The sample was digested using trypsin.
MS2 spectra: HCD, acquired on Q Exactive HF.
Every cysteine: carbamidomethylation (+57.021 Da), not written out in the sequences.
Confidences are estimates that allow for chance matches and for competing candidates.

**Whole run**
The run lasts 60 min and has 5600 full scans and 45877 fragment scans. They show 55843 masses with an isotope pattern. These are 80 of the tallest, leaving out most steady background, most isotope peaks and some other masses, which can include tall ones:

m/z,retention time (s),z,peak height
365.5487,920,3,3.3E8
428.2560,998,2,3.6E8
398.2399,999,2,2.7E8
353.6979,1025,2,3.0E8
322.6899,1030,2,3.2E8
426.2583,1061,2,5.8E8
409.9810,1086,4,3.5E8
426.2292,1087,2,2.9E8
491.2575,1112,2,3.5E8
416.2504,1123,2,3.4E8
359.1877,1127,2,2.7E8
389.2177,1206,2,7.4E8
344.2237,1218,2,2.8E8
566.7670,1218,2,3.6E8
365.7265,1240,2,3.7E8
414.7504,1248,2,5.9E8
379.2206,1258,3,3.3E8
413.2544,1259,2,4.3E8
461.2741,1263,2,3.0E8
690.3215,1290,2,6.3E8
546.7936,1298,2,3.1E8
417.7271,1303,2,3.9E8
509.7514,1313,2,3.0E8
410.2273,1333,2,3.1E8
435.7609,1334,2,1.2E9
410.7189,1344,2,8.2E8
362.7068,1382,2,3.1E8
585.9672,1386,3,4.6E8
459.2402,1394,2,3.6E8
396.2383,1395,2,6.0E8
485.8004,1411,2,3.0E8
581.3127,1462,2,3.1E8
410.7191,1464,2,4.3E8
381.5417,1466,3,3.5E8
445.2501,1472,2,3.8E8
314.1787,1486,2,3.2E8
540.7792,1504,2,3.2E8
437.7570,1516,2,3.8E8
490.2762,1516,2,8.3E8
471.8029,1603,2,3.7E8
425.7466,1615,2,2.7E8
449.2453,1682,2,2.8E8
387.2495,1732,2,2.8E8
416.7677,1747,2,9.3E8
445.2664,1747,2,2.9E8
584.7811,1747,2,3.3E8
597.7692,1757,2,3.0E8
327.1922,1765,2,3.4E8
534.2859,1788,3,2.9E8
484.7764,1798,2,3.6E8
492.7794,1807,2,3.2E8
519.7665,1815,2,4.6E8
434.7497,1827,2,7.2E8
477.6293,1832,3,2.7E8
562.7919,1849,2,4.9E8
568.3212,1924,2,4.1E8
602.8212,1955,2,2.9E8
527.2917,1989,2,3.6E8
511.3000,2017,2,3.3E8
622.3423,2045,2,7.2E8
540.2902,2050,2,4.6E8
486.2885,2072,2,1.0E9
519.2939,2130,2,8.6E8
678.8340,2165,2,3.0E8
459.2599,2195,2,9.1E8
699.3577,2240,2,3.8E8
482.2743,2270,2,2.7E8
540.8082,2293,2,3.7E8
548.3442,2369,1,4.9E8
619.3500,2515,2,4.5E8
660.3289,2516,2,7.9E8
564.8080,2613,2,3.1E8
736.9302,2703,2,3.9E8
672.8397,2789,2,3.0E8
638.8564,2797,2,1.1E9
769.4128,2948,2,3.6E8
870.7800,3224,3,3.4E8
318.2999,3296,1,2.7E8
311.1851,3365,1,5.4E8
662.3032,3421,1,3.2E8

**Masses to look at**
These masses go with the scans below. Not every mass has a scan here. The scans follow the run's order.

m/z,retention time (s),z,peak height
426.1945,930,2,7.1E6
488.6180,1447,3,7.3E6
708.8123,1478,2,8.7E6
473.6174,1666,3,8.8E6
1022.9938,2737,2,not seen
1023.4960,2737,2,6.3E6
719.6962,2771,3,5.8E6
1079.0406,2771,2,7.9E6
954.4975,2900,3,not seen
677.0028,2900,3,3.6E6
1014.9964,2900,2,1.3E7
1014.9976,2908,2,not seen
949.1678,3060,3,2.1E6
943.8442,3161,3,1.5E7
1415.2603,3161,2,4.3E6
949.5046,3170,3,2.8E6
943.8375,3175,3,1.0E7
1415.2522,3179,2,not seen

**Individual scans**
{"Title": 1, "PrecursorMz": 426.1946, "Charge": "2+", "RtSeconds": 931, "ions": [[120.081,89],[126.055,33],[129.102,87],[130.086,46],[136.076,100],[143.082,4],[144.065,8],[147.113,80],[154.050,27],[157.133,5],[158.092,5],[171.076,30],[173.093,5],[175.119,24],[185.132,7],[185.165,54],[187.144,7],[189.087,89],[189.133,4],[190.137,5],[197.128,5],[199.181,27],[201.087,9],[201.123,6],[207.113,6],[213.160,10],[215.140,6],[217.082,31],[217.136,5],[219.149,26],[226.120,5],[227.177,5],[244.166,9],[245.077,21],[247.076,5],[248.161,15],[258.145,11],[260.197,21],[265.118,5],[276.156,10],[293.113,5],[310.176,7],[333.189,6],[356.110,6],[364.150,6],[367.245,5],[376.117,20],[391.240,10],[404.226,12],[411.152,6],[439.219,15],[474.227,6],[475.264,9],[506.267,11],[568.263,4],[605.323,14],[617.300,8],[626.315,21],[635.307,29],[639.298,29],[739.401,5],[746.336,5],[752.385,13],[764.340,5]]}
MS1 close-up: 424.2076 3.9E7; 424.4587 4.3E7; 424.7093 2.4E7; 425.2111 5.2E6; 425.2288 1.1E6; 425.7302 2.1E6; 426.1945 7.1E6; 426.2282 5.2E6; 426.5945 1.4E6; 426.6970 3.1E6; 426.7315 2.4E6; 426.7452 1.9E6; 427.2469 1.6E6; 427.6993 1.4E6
Explained peaks:
y1 +K: 147.113
y2 +I: 260.197
y3 +M: 391.240
y4 +D: 506.267
y5 +E: 635.307
b2 +SE: 217.082
y1-H2O: 129.102
y1-NH3: 130.086
y5-H2O: 617.300
y6-H2O: 746.336
a2: 189.087
int(EDM): 376.117
Candidate: SEEDMIK (99%)

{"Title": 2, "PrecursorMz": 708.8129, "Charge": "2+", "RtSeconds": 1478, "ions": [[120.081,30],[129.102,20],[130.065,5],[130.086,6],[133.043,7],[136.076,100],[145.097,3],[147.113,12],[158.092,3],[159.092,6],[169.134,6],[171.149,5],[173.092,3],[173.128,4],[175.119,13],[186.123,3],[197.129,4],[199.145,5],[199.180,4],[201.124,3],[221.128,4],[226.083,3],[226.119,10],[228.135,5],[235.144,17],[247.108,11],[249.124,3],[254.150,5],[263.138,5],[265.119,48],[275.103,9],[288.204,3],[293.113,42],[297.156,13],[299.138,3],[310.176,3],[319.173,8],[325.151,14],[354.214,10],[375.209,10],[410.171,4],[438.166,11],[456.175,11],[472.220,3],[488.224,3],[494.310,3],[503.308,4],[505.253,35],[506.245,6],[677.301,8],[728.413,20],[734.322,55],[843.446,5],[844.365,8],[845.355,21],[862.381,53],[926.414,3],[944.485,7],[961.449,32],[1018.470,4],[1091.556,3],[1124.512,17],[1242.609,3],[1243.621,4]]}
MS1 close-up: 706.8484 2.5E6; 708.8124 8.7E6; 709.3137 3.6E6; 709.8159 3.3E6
Explained peaks:
y1 +R: 175.119
y3 +GS: 319.173
y4 +W: 505.253
y6 +GD: 677.301
y7 +G: 734.322
y8 +Q: 862.381
y9 +V: 961.449
y10 +Y: 1124.512
b2 +EY: 293.113
b3 +Y: 456.175
y1-NH3: 158.092
y4-NH3: 488.224
y8-H2O: 844.365
y8-NH3: 845.355
y9-H2O^2: 472.220
b2-H2O: 275.103
b3-H2O: 438.166
a2: 265.119
int(VQ): 228.135
int(YV-CO): 235.144
int(YV): 263.138
Y immonium: 136.076
W immonium: 159.092
Candidate: EYYVQGGDWGSR (99%)

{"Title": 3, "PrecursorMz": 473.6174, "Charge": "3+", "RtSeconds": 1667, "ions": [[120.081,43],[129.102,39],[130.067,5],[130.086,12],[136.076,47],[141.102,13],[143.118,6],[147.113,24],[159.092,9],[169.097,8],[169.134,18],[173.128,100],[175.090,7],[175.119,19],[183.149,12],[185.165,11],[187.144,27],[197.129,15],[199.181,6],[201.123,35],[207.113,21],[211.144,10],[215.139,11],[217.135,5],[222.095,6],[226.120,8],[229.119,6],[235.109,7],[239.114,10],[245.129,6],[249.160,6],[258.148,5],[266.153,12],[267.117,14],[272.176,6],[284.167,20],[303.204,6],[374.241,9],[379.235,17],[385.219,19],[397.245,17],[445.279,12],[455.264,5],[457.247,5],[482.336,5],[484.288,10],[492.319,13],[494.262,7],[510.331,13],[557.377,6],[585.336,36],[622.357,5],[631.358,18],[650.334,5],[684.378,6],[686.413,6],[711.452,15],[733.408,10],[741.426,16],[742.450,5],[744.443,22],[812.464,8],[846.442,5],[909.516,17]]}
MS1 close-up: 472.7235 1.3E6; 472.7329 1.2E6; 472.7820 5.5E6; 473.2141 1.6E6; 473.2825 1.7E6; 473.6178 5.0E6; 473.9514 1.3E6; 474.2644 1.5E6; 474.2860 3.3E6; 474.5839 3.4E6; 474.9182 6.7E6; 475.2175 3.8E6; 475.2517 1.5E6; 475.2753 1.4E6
Explained peaks:
y1 +K: 147.113
y3 +TH: 385.219
y4 +V: 484.288
y5 +T: 585.336
y7 +GV: 741.426
y8 +A: 812.464
y9 +P: 909.516
y9^2: 455.264
b2 +LP: 211.144
b4 +VS: 397.245
b5 +I: 510.331
y1-H2O: 129.102
y1-NH3: 130.086
b4-H2O: 379.235
b5-H2O: 492.319
a2: 183.149
a5: 482.336
int(PAG): 226.120
Candidate: LPVSIPAGVTVTHK (99%)

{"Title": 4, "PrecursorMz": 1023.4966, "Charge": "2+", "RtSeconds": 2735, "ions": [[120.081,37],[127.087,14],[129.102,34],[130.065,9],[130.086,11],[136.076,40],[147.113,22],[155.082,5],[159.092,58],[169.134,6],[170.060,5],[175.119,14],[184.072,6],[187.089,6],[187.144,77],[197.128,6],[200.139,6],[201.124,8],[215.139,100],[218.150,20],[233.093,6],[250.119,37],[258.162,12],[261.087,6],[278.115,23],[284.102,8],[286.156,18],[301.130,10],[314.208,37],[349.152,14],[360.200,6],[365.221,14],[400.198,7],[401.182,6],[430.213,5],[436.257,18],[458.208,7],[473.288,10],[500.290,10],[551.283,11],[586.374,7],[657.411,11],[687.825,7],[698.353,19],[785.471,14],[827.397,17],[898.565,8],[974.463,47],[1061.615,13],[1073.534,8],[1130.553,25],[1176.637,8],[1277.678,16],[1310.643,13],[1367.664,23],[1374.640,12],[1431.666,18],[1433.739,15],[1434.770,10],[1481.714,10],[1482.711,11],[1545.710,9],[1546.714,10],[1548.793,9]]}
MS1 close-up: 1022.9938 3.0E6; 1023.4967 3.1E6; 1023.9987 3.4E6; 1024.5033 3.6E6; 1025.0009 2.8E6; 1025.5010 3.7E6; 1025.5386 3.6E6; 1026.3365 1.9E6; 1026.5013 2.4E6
Explained peaks:
y1 +K: 147.113
y2 +A: 218.150
y3 +F: 365.221
y4 +A: 436.257
y5 +D: 551.283
y6 +F: 698.353
y7 +E: 827.397
y8 +F: 974.463
y9 +V: 1073.534
y10 +G: 1130.553
y12 +PM(ox): 1374.640
y12^2: 687.825
y13 +G: 1431.666
y14 +N: 1545.710
b2 +TI: 215.139
b3 +V: 314.208
b4 +W: 500.290
y1-H2O: 129.102
y1-NH3: 130.086
y2-H2O: 200.139
y2-NH3: 201.124
y12-CH4SO: 1310.643
y13-CH4SO: 1367.664
y14-CH4SO: 1481.714
b2-H2O: 197.128
a2: 187.144
int(GP-CO): 127.087
int(GP): 155.082
int(VW-CO): 258.162
int(VW): 286.156
int(WN): 301.130
int(VWN): 400.198
F immonium: 120.081
W immonium: 159.092
y14-CH4SO isotope: 1482.711
y14 isotope: 1546.714
Candidate: TIVWNGPM(ox)GVFEFDAFAK at M+1 (98%)

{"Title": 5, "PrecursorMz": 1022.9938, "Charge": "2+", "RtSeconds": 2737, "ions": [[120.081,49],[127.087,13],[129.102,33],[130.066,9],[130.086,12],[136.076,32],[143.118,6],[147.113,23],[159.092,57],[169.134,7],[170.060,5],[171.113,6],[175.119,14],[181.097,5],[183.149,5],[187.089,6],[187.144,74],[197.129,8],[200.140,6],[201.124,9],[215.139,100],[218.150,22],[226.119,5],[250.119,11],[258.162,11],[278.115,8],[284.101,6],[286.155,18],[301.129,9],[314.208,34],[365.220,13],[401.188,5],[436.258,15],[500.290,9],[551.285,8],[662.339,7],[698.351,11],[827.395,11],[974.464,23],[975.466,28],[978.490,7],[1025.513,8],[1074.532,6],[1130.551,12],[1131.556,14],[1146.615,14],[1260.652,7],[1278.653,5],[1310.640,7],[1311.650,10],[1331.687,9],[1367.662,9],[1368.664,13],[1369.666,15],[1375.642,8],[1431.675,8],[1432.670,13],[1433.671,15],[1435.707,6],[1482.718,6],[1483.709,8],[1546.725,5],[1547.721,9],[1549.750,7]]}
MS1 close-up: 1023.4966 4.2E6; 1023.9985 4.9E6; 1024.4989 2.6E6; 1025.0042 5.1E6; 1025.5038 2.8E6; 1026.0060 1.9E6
Explained peaks:
y1 +K: 147.113
y2 +A: 218.150
y3 +F: 365.220
y4 +A: 436.258
y5 +D: 551.285
y6 +F: 698.351
y7 +E: 827.395
y8 +F: 974.464
y10 +GV: 1130.551
y13 +GPM(ox): 1431.675
b2 +TI: 215.139
b3 +V: 314.208
b4 +W: 500.290
y1-H2O: 129.102
y1-NH3: 130.086
y2-H2O: 200.140
y2-NH3: 201.124
y12-CH4SO: 1310.640
y13-CH4SO: 1367.662
b2-H2O: 197.129
a2: 187.144
int(VW-CO): 258.162
int(VW): 286.155
int(WN): 301.129
int(PM(ox)GV): 401.188
F immonium: 120.081
W immonium: 159.092
y8 isotope: 975.466
y10 isotope: 1131.556
y12-CH4SO isotope: 1311.650
y13-CH4SO isotope: 1368.664
y13-CH4SO 2nd isotope: 1369.666
y13 isotope: 1432.670
y13 2nd isotope: 1433.671
Candidate: TIVWNGPM(ox)GVFEFDAFAK (99%)

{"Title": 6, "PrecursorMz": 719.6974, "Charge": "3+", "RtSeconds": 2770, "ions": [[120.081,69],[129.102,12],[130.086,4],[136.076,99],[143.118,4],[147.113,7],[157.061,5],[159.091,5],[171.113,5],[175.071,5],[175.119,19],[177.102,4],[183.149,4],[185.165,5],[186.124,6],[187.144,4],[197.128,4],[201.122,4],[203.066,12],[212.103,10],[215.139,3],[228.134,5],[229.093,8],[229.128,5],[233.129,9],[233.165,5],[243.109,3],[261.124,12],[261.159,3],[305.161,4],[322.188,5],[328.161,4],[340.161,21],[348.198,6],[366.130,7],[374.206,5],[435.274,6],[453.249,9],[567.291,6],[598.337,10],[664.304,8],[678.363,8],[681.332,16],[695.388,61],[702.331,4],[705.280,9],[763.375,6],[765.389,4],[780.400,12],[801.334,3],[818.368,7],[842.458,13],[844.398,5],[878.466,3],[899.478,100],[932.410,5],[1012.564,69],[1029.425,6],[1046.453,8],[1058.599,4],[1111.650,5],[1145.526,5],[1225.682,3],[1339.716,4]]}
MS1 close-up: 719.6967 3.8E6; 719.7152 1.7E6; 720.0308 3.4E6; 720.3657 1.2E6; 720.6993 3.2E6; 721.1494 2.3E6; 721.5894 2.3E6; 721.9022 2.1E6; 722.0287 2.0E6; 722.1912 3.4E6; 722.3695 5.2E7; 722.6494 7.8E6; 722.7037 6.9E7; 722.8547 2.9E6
Explained peaks:
y1 +R: 175.119
y2 +F: 322.188
y3 +I: 435.274
y4 +Y: 598.337
y5 +P: 695.388
y5^2: 348.198
y6 +F: 842.458
y7 +G: 899.478
y8 +I: 1012.564
y10 +NV: 1225.682
y11 +N: 1339.716
b2 +SD: 203.066
b3 +Y: 366.130
b6 +PNQ: 705.280
b7 +I: 818.368
b8 +N: 932.410
b9 +N: 1046.453
b10 +V: 1145.526
y2-NH3: 305.161
y5-NH3: 678.363
b7-NH3: 801.334
b9-NH3: 1029.425
a2: 175.071
int(IG-CO): 143.118
int(IG): 171.113
int(PN): 212.103
int(IN): 228.134
int(NN): 229.093
int(YP-CO): 233.129
int(IF-CO): 233.165
int(NQ): 243.109
int(YP): 261.124
int(IF): 261.159
int(NNV): 328.161
int(PNQ): 340.161
int(PYI): 374.206
int(PNQI): 453.249
int(PNQIN): 567.291
int(PNQINN): 681.332
F immonium: 120.081
Y immonium: 136.076
Candidate: SDYPNQINNVIGFPYIFR (99%)

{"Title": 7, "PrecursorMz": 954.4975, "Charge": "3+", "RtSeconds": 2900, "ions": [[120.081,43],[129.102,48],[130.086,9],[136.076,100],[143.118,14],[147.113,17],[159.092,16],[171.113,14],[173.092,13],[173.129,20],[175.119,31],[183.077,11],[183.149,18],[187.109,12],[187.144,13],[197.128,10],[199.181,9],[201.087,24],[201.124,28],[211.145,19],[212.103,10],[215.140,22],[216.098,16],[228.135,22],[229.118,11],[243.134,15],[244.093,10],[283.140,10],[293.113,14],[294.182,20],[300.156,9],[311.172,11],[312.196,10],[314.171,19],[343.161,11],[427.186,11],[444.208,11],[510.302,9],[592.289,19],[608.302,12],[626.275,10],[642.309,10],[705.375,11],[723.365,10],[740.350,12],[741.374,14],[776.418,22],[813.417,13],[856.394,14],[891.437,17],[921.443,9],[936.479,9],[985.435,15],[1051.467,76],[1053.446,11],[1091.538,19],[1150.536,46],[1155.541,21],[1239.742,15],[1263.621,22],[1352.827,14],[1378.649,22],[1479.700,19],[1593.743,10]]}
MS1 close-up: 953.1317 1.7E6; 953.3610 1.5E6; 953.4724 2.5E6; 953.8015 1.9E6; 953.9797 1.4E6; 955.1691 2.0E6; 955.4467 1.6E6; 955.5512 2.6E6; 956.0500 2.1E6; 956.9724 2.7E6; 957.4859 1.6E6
Explained peaks:
y1 +K: 147.113
y6: 608.302
y8 +TM(ox): 856.394
y9 +E: 985.435
y11 +GI: 1155.541
b2 +EA: 201.087
b7: 642.309
b8 +V: 741.374
y1-H2O: 129.102
y1-NH3: 130.086
y11-CH4SO: 1091.538
b2-H2O: 183.077
b8-H2O: 723.365
a2: 173.092
Candidate: EAGVGDIVLLDVTPLTLGIETM(ox)GGVM(ox)TK (90%)

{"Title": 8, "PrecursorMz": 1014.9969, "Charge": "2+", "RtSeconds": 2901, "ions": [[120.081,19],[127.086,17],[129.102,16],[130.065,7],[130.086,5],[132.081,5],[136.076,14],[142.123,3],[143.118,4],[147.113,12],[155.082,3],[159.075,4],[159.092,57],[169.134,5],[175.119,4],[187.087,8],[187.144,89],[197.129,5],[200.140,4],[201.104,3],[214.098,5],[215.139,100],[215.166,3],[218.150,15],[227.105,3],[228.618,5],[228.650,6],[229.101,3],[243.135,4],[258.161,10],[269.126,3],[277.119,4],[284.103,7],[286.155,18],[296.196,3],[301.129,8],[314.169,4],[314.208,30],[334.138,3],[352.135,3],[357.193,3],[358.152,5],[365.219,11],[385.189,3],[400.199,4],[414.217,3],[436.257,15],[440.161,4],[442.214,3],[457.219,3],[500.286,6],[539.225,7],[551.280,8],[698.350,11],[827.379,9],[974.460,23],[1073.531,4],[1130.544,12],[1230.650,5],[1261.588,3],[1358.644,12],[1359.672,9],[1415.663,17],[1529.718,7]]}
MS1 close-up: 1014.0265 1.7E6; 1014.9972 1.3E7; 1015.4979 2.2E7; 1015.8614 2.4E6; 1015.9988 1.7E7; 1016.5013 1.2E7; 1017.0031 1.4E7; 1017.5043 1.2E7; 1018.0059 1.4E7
Compared with scan 5, the neutral mass is about 15.99 Da lighter. Recurring here: scan 5's y2, y3, y4, y5, y6, y7, y8 and y10. Shifted by that mass: that scan's y13 to 1415.663.
Explained peaks:
y1 +K: 147.113
y2 +A: 218.150
y3 +F: 365.219
y4 +A: 436.257
y5 +D: 551.280
y6 +F: 698.350
y7 +E: 827.379
y8 +F: 974.460
y9 +V: 1073.531
y10 +G: 1130.544
y11 +M: 1261.588
y12 +P: 1358.644
y13 +G: 1415.663
y14 +N: 1529.718
b2 +TI: 215.139
b3 +V: 314.208
b4 +W: 500.286
y1-H2O: 129.102
y1-NH3: 130.086
y2-H2O: 200.140
b2-H2O: 197.129
b3-H2O: 296.196
a2: 187.144
int(GP-CO): 127.086
int(GP): 155.082
int(PM-CO): 201.104
int(PM): 229.101
int(VW-CO): 258.161
int(NGP): 269.126
int(FE): 277.119
int(VW): 286.155
int(WN): 301.129
int(FDA): 334.138
int(WNG): 358.152
int(PMGV): 385.189
int(VWN): 400.199
int(VWNG): 457.219
F immonium: 120.081
W immonium: 159.092
Candidate: TIVWNGPMGVFEFDAFAK (99%)

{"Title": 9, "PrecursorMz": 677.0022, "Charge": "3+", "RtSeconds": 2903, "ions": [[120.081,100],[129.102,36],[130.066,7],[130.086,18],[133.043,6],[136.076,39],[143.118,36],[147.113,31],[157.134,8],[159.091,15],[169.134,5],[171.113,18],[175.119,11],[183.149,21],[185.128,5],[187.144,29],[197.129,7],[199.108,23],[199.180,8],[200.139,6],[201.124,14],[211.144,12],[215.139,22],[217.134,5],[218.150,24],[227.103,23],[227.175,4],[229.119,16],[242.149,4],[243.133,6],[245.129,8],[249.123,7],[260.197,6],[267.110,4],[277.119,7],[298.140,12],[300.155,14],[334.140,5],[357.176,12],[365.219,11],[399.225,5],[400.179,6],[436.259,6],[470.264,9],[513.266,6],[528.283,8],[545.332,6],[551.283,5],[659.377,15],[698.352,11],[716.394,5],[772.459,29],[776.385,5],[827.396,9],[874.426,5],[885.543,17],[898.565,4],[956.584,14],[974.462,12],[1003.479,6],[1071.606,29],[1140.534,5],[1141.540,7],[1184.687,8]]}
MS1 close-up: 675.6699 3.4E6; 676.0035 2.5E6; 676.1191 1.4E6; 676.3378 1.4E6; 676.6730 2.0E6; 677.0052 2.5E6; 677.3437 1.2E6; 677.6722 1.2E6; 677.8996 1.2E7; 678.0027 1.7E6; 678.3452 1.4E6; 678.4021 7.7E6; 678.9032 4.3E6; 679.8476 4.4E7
The same neutral mass as scan 8, at another charge and at about the same time. Recurring here: that scan's y1, y2, y3, y4, y5, y6, y7 and y8.
Explained peaks:
y1 +K: 147.113
y2 +A: 218.150
y3 +F: 365.219
y4 +A: 436.259
y5 +D: 551.283
y6 +F: 698.352
y7 +E: 827.396
y8 +F: 974.462
b2 +TI: 215.139
y1-H2O: 129.102
y1-NH3: 130.086
y2-H2O: 200.139
y2-NH3: 201.124
b2-H2O: 197.129
a2: 187.144
int(FDA): 334.140
F immonium: 120.081
W immonium: 159.091
Candidate: TIVWNGPMGVFEFDAFAK (99%)

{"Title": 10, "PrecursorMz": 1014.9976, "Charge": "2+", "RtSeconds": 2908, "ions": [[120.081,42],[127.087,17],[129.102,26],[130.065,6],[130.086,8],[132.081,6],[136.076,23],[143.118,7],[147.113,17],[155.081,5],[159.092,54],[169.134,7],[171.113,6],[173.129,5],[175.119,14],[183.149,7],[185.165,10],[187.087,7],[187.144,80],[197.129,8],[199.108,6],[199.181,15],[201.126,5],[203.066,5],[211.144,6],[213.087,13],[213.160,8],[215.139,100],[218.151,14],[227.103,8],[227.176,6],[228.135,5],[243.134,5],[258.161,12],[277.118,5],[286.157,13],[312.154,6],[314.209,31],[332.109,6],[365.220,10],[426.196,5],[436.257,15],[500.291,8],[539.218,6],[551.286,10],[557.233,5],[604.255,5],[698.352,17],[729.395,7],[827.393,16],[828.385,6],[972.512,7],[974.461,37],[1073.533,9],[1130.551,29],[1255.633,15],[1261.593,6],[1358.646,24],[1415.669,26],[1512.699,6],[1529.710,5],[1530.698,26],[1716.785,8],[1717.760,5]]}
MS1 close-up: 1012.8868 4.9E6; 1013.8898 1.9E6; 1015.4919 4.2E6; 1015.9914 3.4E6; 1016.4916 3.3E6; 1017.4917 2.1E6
The same precursor as scan 8 and at about the same time. Recurring here: that scan's y7, y8, y9, y10, y11, y12, y13 and y14.
Explained peaks:
y1 +K: 147.113
y2 +A: 218.151
y3 +F: 365.220
y4 +A: 436.257
y5 +D: 551.286
y6 +F: 698.352
y7 +E: 827.393
y8 +F: 974.461
y9 +V: 1073.533
y10 +G: 1130.551
y11 +M: 1261.593
y12 +P: 1358.646
y13 +G: 1415.669
y14 +N: 1529.710
b2 +TI: 215.139
b3 +V: 314.209
b4 +W: 500.291
y1-H2O: 129.102
y1-NH3: 130.086
y2-NH3: 201.126
y14-NH3: 1512.699
b2-H2O: 197.129
a2: 187.144
int(GP-CO): 127.087
int(GP): 155.081
int(IV-CO): 185.165
int(IV): 213.160
int(VW-CO): 258.161
int(FE): 277.118
int(VW): 286.157
int(FEFD): 539.218
F immonium: 120.081
W immonium: 159.092
Candidate: TIVWNGPMGVFEFDAFAK (99%)

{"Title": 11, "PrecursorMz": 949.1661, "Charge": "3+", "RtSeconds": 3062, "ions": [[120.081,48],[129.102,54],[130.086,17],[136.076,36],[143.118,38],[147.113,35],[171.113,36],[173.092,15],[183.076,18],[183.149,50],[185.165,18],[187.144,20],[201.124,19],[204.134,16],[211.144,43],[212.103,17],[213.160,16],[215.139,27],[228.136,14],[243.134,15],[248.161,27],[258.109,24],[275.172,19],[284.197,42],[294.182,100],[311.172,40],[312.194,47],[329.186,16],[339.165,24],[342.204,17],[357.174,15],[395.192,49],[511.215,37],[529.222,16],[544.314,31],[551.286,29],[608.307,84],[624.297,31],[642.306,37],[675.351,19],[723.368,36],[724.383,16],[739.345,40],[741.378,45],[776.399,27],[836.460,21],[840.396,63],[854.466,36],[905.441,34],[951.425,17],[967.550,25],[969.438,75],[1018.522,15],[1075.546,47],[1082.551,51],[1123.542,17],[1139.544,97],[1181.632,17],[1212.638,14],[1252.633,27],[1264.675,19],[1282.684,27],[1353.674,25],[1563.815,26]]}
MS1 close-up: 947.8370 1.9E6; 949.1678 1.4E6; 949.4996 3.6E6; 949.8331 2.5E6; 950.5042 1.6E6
Relative to scan 7, this peptide measures about 15.99 Da lighter. The peaks in common include scan 7's b7, b8, y1 and y6. Moved by the same mass: scan 7's y8 to 840.396, y9 to 969.438, y11 to 1139.544.
Explained peaks:
y1 +K: 147.113
y2 +T: 248.161
y3 +M(ox): 395.192
y5 +GV: 551.286
y6 +G: 608.307
y7 +M: 739.345
y8 +T: 840.396
y9 +E: 969.438
y11 +GI: 1139.544
y12 +L: 1252.633
y13 +T: 1353.674
y15 +PL: 1563.815
b3 +EAG: 258.109
b4 +V: 357.174
b6 +GD: 529.222
b7 +I: 642.306
b8 +V: 741.378
b9 +L: 854.466
b10 +L: 967.550
b12 +DV: 1181.632
b13 +T: 1282.684
y1-H2O: 129.102
y1-NH3: 130.086
y7-CH4SO: 675.351
y8-CH4SO: 776.399
y9-CH4SO: 905.441
y9-H2O: 951.425
y10-CH4SO: 1018.522
y11-CH4SO: 1075.546
b2-H2O: 183.076
b4-H2O: 339.165
b6-H2O: 511.215
b7-H2O: 624.297
b8-H2O: 723.368
b9-H2O: 836.460
b13-H2O: 1264.675
a2: 173.092
int(LG-CO): 143.118
int(LG): 171.113
int(PL-CO): 183.149
int(IV-CO): 185.165
int(LT-CO): 187.144
int(VT): 201.124
int(PL): 211.144
int(IV): 213.160
int(LT): 215.139
int(AGV): 228.136
int(IE): 243.134
int(LGI): 284.197
int(TPL-H2O): 294.182
int(TPL): 312.194
int(LLD): 342.204
Candidate: EAGVGDIVLLDVTPLTLGIETMGGVM(ox)TK (99%)

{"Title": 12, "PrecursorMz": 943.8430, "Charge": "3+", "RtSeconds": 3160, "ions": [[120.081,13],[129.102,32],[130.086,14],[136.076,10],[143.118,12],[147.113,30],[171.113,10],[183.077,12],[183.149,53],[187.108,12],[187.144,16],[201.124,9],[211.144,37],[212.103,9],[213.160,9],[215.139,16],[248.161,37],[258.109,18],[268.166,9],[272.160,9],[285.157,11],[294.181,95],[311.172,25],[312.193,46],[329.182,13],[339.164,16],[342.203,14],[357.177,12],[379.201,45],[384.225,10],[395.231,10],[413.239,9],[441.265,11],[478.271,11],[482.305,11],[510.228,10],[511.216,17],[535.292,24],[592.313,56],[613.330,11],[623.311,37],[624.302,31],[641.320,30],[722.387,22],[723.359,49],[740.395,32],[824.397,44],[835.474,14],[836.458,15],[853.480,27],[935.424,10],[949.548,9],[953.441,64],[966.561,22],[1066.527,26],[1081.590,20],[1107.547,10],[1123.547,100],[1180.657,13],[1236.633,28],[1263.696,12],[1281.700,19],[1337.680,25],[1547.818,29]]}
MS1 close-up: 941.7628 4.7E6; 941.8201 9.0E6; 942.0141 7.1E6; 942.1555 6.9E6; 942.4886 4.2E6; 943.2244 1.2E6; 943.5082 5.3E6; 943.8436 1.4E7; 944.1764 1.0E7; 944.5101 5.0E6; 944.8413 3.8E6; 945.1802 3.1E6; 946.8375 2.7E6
Relative to scan 11, the neutral mass is about 15.97 Da lighter. The peaks in common include that scan's b3, b4, y1 and y2. Shifted by that mass: scan 11's y7 to 723.359, y13 to 1337.680, y15 to 1547.818.
Explained peaks:
y1 +K: 147.113
y2 +T: 248.161
y3 +M: 379.201
y4 +V: 478.271
y5 +G: 535.292
y6 +G: 592.313
y7 +M: 723.359
y8 +T: 824.397
y9 +E: 953.441
y10 +I: 1066.527
y11 +G: 1123.547
y12 +L: 1236.633
y13 +T: 1337.680
y15 +PL: 1547.818
b3 +EAG: 258.109
b4 +V: 357.177
y1-H2O: 129.102
y1-NH3: 130.086
b2-H2O: 183.077
b4-H2O: 339.164
b6-H2O: 511.216
b7-H2O: 624.302
b9-H2O: 836.458
a4: 329.182
int(LG-CO): 143.118
int(LG): 171.113
int(PL-CO): 183.149
int(LT-CO): 187.144
int(VT): 201.124
int(PL): 211.144
int(IV): 213.160
int(LT): 215.139
int(TLG): 272.160
int(AGVG): 285.157
int(TPL-H2O): 294.181
int(TPL): 312.193
int(LLD): 342.203
int(TPLT): 413.239
Candidate: EAGVGDIVLLDVTPLTLGIETMGGVMTK (90%)

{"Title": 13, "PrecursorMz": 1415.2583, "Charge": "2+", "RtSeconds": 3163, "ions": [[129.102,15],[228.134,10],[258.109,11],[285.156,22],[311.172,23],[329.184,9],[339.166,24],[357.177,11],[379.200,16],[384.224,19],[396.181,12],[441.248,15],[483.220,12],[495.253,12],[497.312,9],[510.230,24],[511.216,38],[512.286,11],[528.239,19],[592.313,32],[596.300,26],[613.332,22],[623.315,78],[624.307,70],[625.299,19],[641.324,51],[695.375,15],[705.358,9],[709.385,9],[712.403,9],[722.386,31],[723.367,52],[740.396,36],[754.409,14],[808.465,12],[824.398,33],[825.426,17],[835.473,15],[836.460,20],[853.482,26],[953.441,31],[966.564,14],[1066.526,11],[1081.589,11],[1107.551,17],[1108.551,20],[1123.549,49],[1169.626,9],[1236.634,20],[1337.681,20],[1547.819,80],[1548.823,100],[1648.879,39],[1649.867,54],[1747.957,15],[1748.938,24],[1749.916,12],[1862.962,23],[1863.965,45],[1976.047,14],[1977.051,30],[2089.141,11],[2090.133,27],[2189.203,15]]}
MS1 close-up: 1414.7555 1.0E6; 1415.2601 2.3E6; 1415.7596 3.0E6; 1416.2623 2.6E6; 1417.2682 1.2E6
Same neutral mass as scan 12, at another charge and at about the same time. Shared peaks include scan 12's y6, y8, y9, y10, y11, y12, y13 and y15.
Explained peaks:
y3 +MTK: 379.200
y6 +GGV: 592.313
y8 +TM: 824.398
y9 +E: 953.441
y10 +I: 1066.526
y11 +G: 1123.549
y12 +L: 1236.634
y13 +T: 1337.681
y15 +PL: 1547.819
y16 +T: 1648.879
y18 +DV: 1862.962
y19 +L: 1976.047
y20 +L: 2089.141
b3 +EAG: 258.109
b4 +V: 357.177
y1-H2O: 129.102
b4-H2O: 339.166
b6-H2O: 511.216
b9-H2O: 836.460
a4: 329.184
int(AGV): 228.134
int(AGVG): 285.156
y15 isotope: 1548.823
y18 isotope: 1863.965
y19 isotope: 1977.051
Candidate: EAGVGDIVLLDVTPLTLGIETMGGVMTK (99%)

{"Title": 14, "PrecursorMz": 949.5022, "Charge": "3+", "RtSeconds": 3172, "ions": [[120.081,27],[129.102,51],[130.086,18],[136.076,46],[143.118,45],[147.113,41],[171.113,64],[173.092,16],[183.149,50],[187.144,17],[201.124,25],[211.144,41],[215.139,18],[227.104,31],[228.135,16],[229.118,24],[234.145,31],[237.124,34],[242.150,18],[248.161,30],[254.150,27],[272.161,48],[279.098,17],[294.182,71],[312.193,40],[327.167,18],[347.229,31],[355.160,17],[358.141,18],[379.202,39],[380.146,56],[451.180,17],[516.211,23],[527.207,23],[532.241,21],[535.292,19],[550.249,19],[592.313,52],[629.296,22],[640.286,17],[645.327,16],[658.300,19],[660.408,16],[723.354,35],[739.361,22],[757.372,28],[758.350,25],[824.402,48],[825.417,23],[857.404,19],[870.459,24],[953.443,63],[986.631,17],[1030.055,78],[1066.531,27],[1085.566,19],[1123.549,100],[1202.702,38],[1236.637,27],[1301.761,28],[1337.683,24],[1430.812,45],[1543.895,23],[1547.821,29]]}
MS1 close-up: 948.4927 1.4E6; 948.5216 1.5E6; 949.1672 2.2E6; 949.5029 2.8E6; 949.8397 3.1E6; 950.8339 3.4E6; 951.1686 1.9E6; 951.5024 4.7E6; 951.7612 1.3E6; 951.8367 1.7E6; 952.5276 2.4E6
Explained peaks:
y1 +K: 147.113
y2 +T: 248.161
y3 +M: 379.202
y5 +GV: 535.292
y6 +G: 592.313
y7 +M: 723.354
y8 +T: 824.402
y9 +E: 953.443
y10 +I: 1066.531
y11 +G: 1123.549
y12 +L: 1236.637
y13 +T: 1337.683
y1-H2O: 129.102
y1-NH3: 130.086
a2: 173.092
int(AGV): 228.135
int(TLG-H2O): 254.150
int(TLG): 272.161
Candidate: EAGVGDIVLLDVTP(ox)LTLGIETMGGVMTK at M+1 (80%)

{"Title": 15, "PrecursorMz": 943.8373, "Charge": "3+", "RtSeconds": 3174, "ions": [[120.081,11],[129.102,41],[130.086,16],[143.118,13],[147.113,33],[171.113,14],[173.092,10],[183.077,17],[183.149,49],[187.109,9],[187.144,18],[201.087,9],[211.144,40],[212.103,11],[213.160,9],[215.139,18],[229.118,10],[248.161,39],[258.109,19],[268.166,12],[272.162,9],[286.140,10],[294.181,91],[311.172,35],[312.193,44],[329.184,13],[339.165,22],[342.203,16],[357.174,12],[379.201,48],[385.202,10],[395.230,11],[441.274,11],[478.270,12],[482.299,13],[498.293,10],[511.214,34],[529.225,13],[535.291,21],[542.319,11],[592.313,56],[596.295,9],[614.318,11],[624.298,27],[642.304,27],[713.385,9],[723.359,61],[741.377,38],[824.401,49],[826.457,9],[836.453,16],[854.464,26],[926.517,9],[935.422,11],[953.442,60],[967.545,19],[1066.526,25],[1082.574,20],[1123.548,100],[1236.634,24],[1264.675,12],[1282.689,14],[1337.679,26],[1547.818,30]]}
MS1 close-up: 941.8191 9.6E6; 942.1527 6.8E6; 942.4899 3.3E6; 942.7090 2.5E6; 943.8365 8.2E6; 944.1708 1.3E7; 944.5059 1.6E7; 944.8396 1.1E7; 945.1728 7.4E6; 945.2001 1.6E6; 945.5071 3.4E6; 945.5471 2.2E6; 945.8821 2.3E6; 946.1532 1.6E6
Same neutral mass as scan 13, in a different charge state and at about the same time. The peaks in common include scan 13's y6, y8, y9, y10, y11, y12, y13 and y15.
Explained peaks:
y1 +K: 147.113
y2 +T: 248.161
y3 +M: 379.201
y4 +V: 478.270
y5 +G: 535.291
y6 +G: 592.313
y7 +M: 723.359
y8 +T: 824.401
y9 +E: 953.442
y10 +I: 1066.526
y11 +G: 1123.548
y12 +L: 1236.634
y13 +T: 1337.679
y15 +PL: 1547.818
b2 +EA: 201.087
b3 +G: 258.109
b4 +V: 357.174
b6 +GD: 529.225
b7 +I: 642.304
b8 +V: 741.377
b9 +L: 854.464
b10 +L: 967.545
b11 +D: 1082.574
b13 +VT: 1282.689
y1-H2O: 129.102
y1-NH3: 130.086
b2-H2O: 183.077
b4-H2O: 339.165
b6-H2O: 511.214
b7-H2O: 624.298
b9-H2O: 836.453
b13-H2O: 1264.675
a2: 173.092
a4: 329.184
a7: 614.318
a8: 713.385
int(LG-CO): 143.118
int(LG): 171.113
int(PL-CO): 183.149
int(LT-CO): 187.144
int(PL): 211.144
int(IV): 213.160
int(LT): 215.139
int(DI): 229.118
int(TLG): 272.162
int(GDI): 286.140
int(TPL-H2O): 294.181
int(TPL): 312.193
int(LLD): 342.203
int(DIVL): 441.274
int(PLTLG): 482.299
Candidate: EAGVGDIVLLDVTPLTLGIETMGGVMTK (99%)

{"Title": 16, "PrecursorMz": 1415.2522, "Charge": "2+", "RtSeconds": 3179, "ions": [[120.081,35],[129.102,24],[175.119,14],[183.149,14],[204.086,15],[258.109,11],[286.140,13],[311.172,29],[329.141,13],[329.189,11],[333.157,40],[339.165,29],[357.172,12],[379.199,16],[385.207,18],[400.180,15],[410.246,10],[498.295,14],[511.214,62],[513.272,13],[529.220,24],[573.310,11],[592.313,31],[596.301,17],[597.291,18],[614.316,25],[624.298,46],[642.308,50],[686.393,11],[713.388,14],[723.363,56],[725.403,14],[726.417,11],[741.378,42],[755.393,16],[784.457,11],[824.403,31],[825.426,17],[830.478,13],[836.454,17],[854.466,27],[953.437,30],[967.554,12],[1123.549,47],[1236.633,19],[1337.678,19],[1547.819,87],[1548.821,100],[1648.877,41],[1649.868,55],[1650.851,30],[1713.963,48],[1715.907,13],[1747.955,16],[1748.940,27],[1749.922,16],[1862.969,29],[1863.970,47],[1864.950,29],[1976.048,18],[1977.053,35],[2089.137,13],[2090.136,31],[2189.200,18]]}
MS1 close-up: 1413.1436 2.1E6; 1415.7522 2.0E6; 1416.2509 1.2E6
The same neutral mass as scan 15, in a different charge state and at about the same time. The peaks in common include scan 15's y6, y7, y8, y9, y11, y12, y13 and y15.
Explained peaks:
y3 +MTK: 379.199
y6 +GGV: 592.313
y7 +M: 723.363
y8 +T: 824.403
y9 +E: 953.437
y11 +GI: 1123.549
y12 +L: 1236.633
y13 +T: 1337.678
y15 +PL: 1547.819
y16 +T: 1648.877
y17 +V: 1747.955
y18 +D: 1862.969
y19 +L: 1976.048
y20 +L: 2089.137
b3 +EAG: 258.109
b4 +V: 357.172
b6 +GD: 529.220
b7 +I: 642.308
b8 +V: 741.378
b9 +L: 854.466
b10 +L: 967.554
y1-H2O: 129.102
b4-H2O: 339.165
b6-H2O: 511.214
b7-H2O: 624.298
b9-H2O: 836.454
a7: 614.316
a8: 713.388
int(GDI): 286.140
int(VGDI): 385.207
y15 isotope: 1548.821
y16 isotope: 1649.868
y18 isotope: 1863.970
y19 isotope: 1977.053
y20 isotope: 2090.136
Candidate: EAGVGDIVLLDVTPLTLGIETMGGVMTK (99%)

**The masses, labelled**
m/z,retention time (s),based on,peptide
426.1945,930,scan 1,SEEDMIK
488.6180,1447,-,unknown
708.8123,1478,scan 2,EYYVQGGDWGSR
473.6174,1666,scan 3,LPVSIPAGVTVTHK
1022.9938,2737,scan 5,TIVWNGPM(ox)GVFEFDAFAK
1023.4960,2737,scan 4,TIVWNGPM(ox)GVFEFDAFAK at M+1
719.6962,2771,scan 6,SDYPNQINNVIGFPYIFR
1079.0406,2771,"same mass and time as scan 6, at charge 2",SDYPNQINNVIGFPYIFR
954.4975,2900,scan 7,EAGVGDIVLLDVTPLTLGIETM(ox)GGVM(ox)TK
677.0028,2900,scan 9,TIVWNGPMGVFEFDAFAK
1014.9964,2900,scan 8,TIVWNGPMGVFEFDAFAK
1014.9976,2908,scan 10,TIVWNGPMGVFEFDAFAK
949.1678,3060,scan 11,EAGVGDIVLLDVTPLTLGIETMGGVM(ox)TK
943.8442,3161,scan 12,EAGVGDIVLLDVTPLTLGIETMGGVMTK
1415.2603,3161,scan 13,EAGVGDIVLLDVTPLTLGIETMGGVMTK
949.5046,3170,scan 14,EAGVGDIVLLDVTP(ox)LTLGIETMGGVMTK at M+1 (uncertain)
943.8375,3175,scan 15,EAGVGDIVLLDVTPLTLGIETMGGVMTK
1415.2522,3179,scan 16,EAGVGDIVLLDVTPLTLGIETMGGVMTK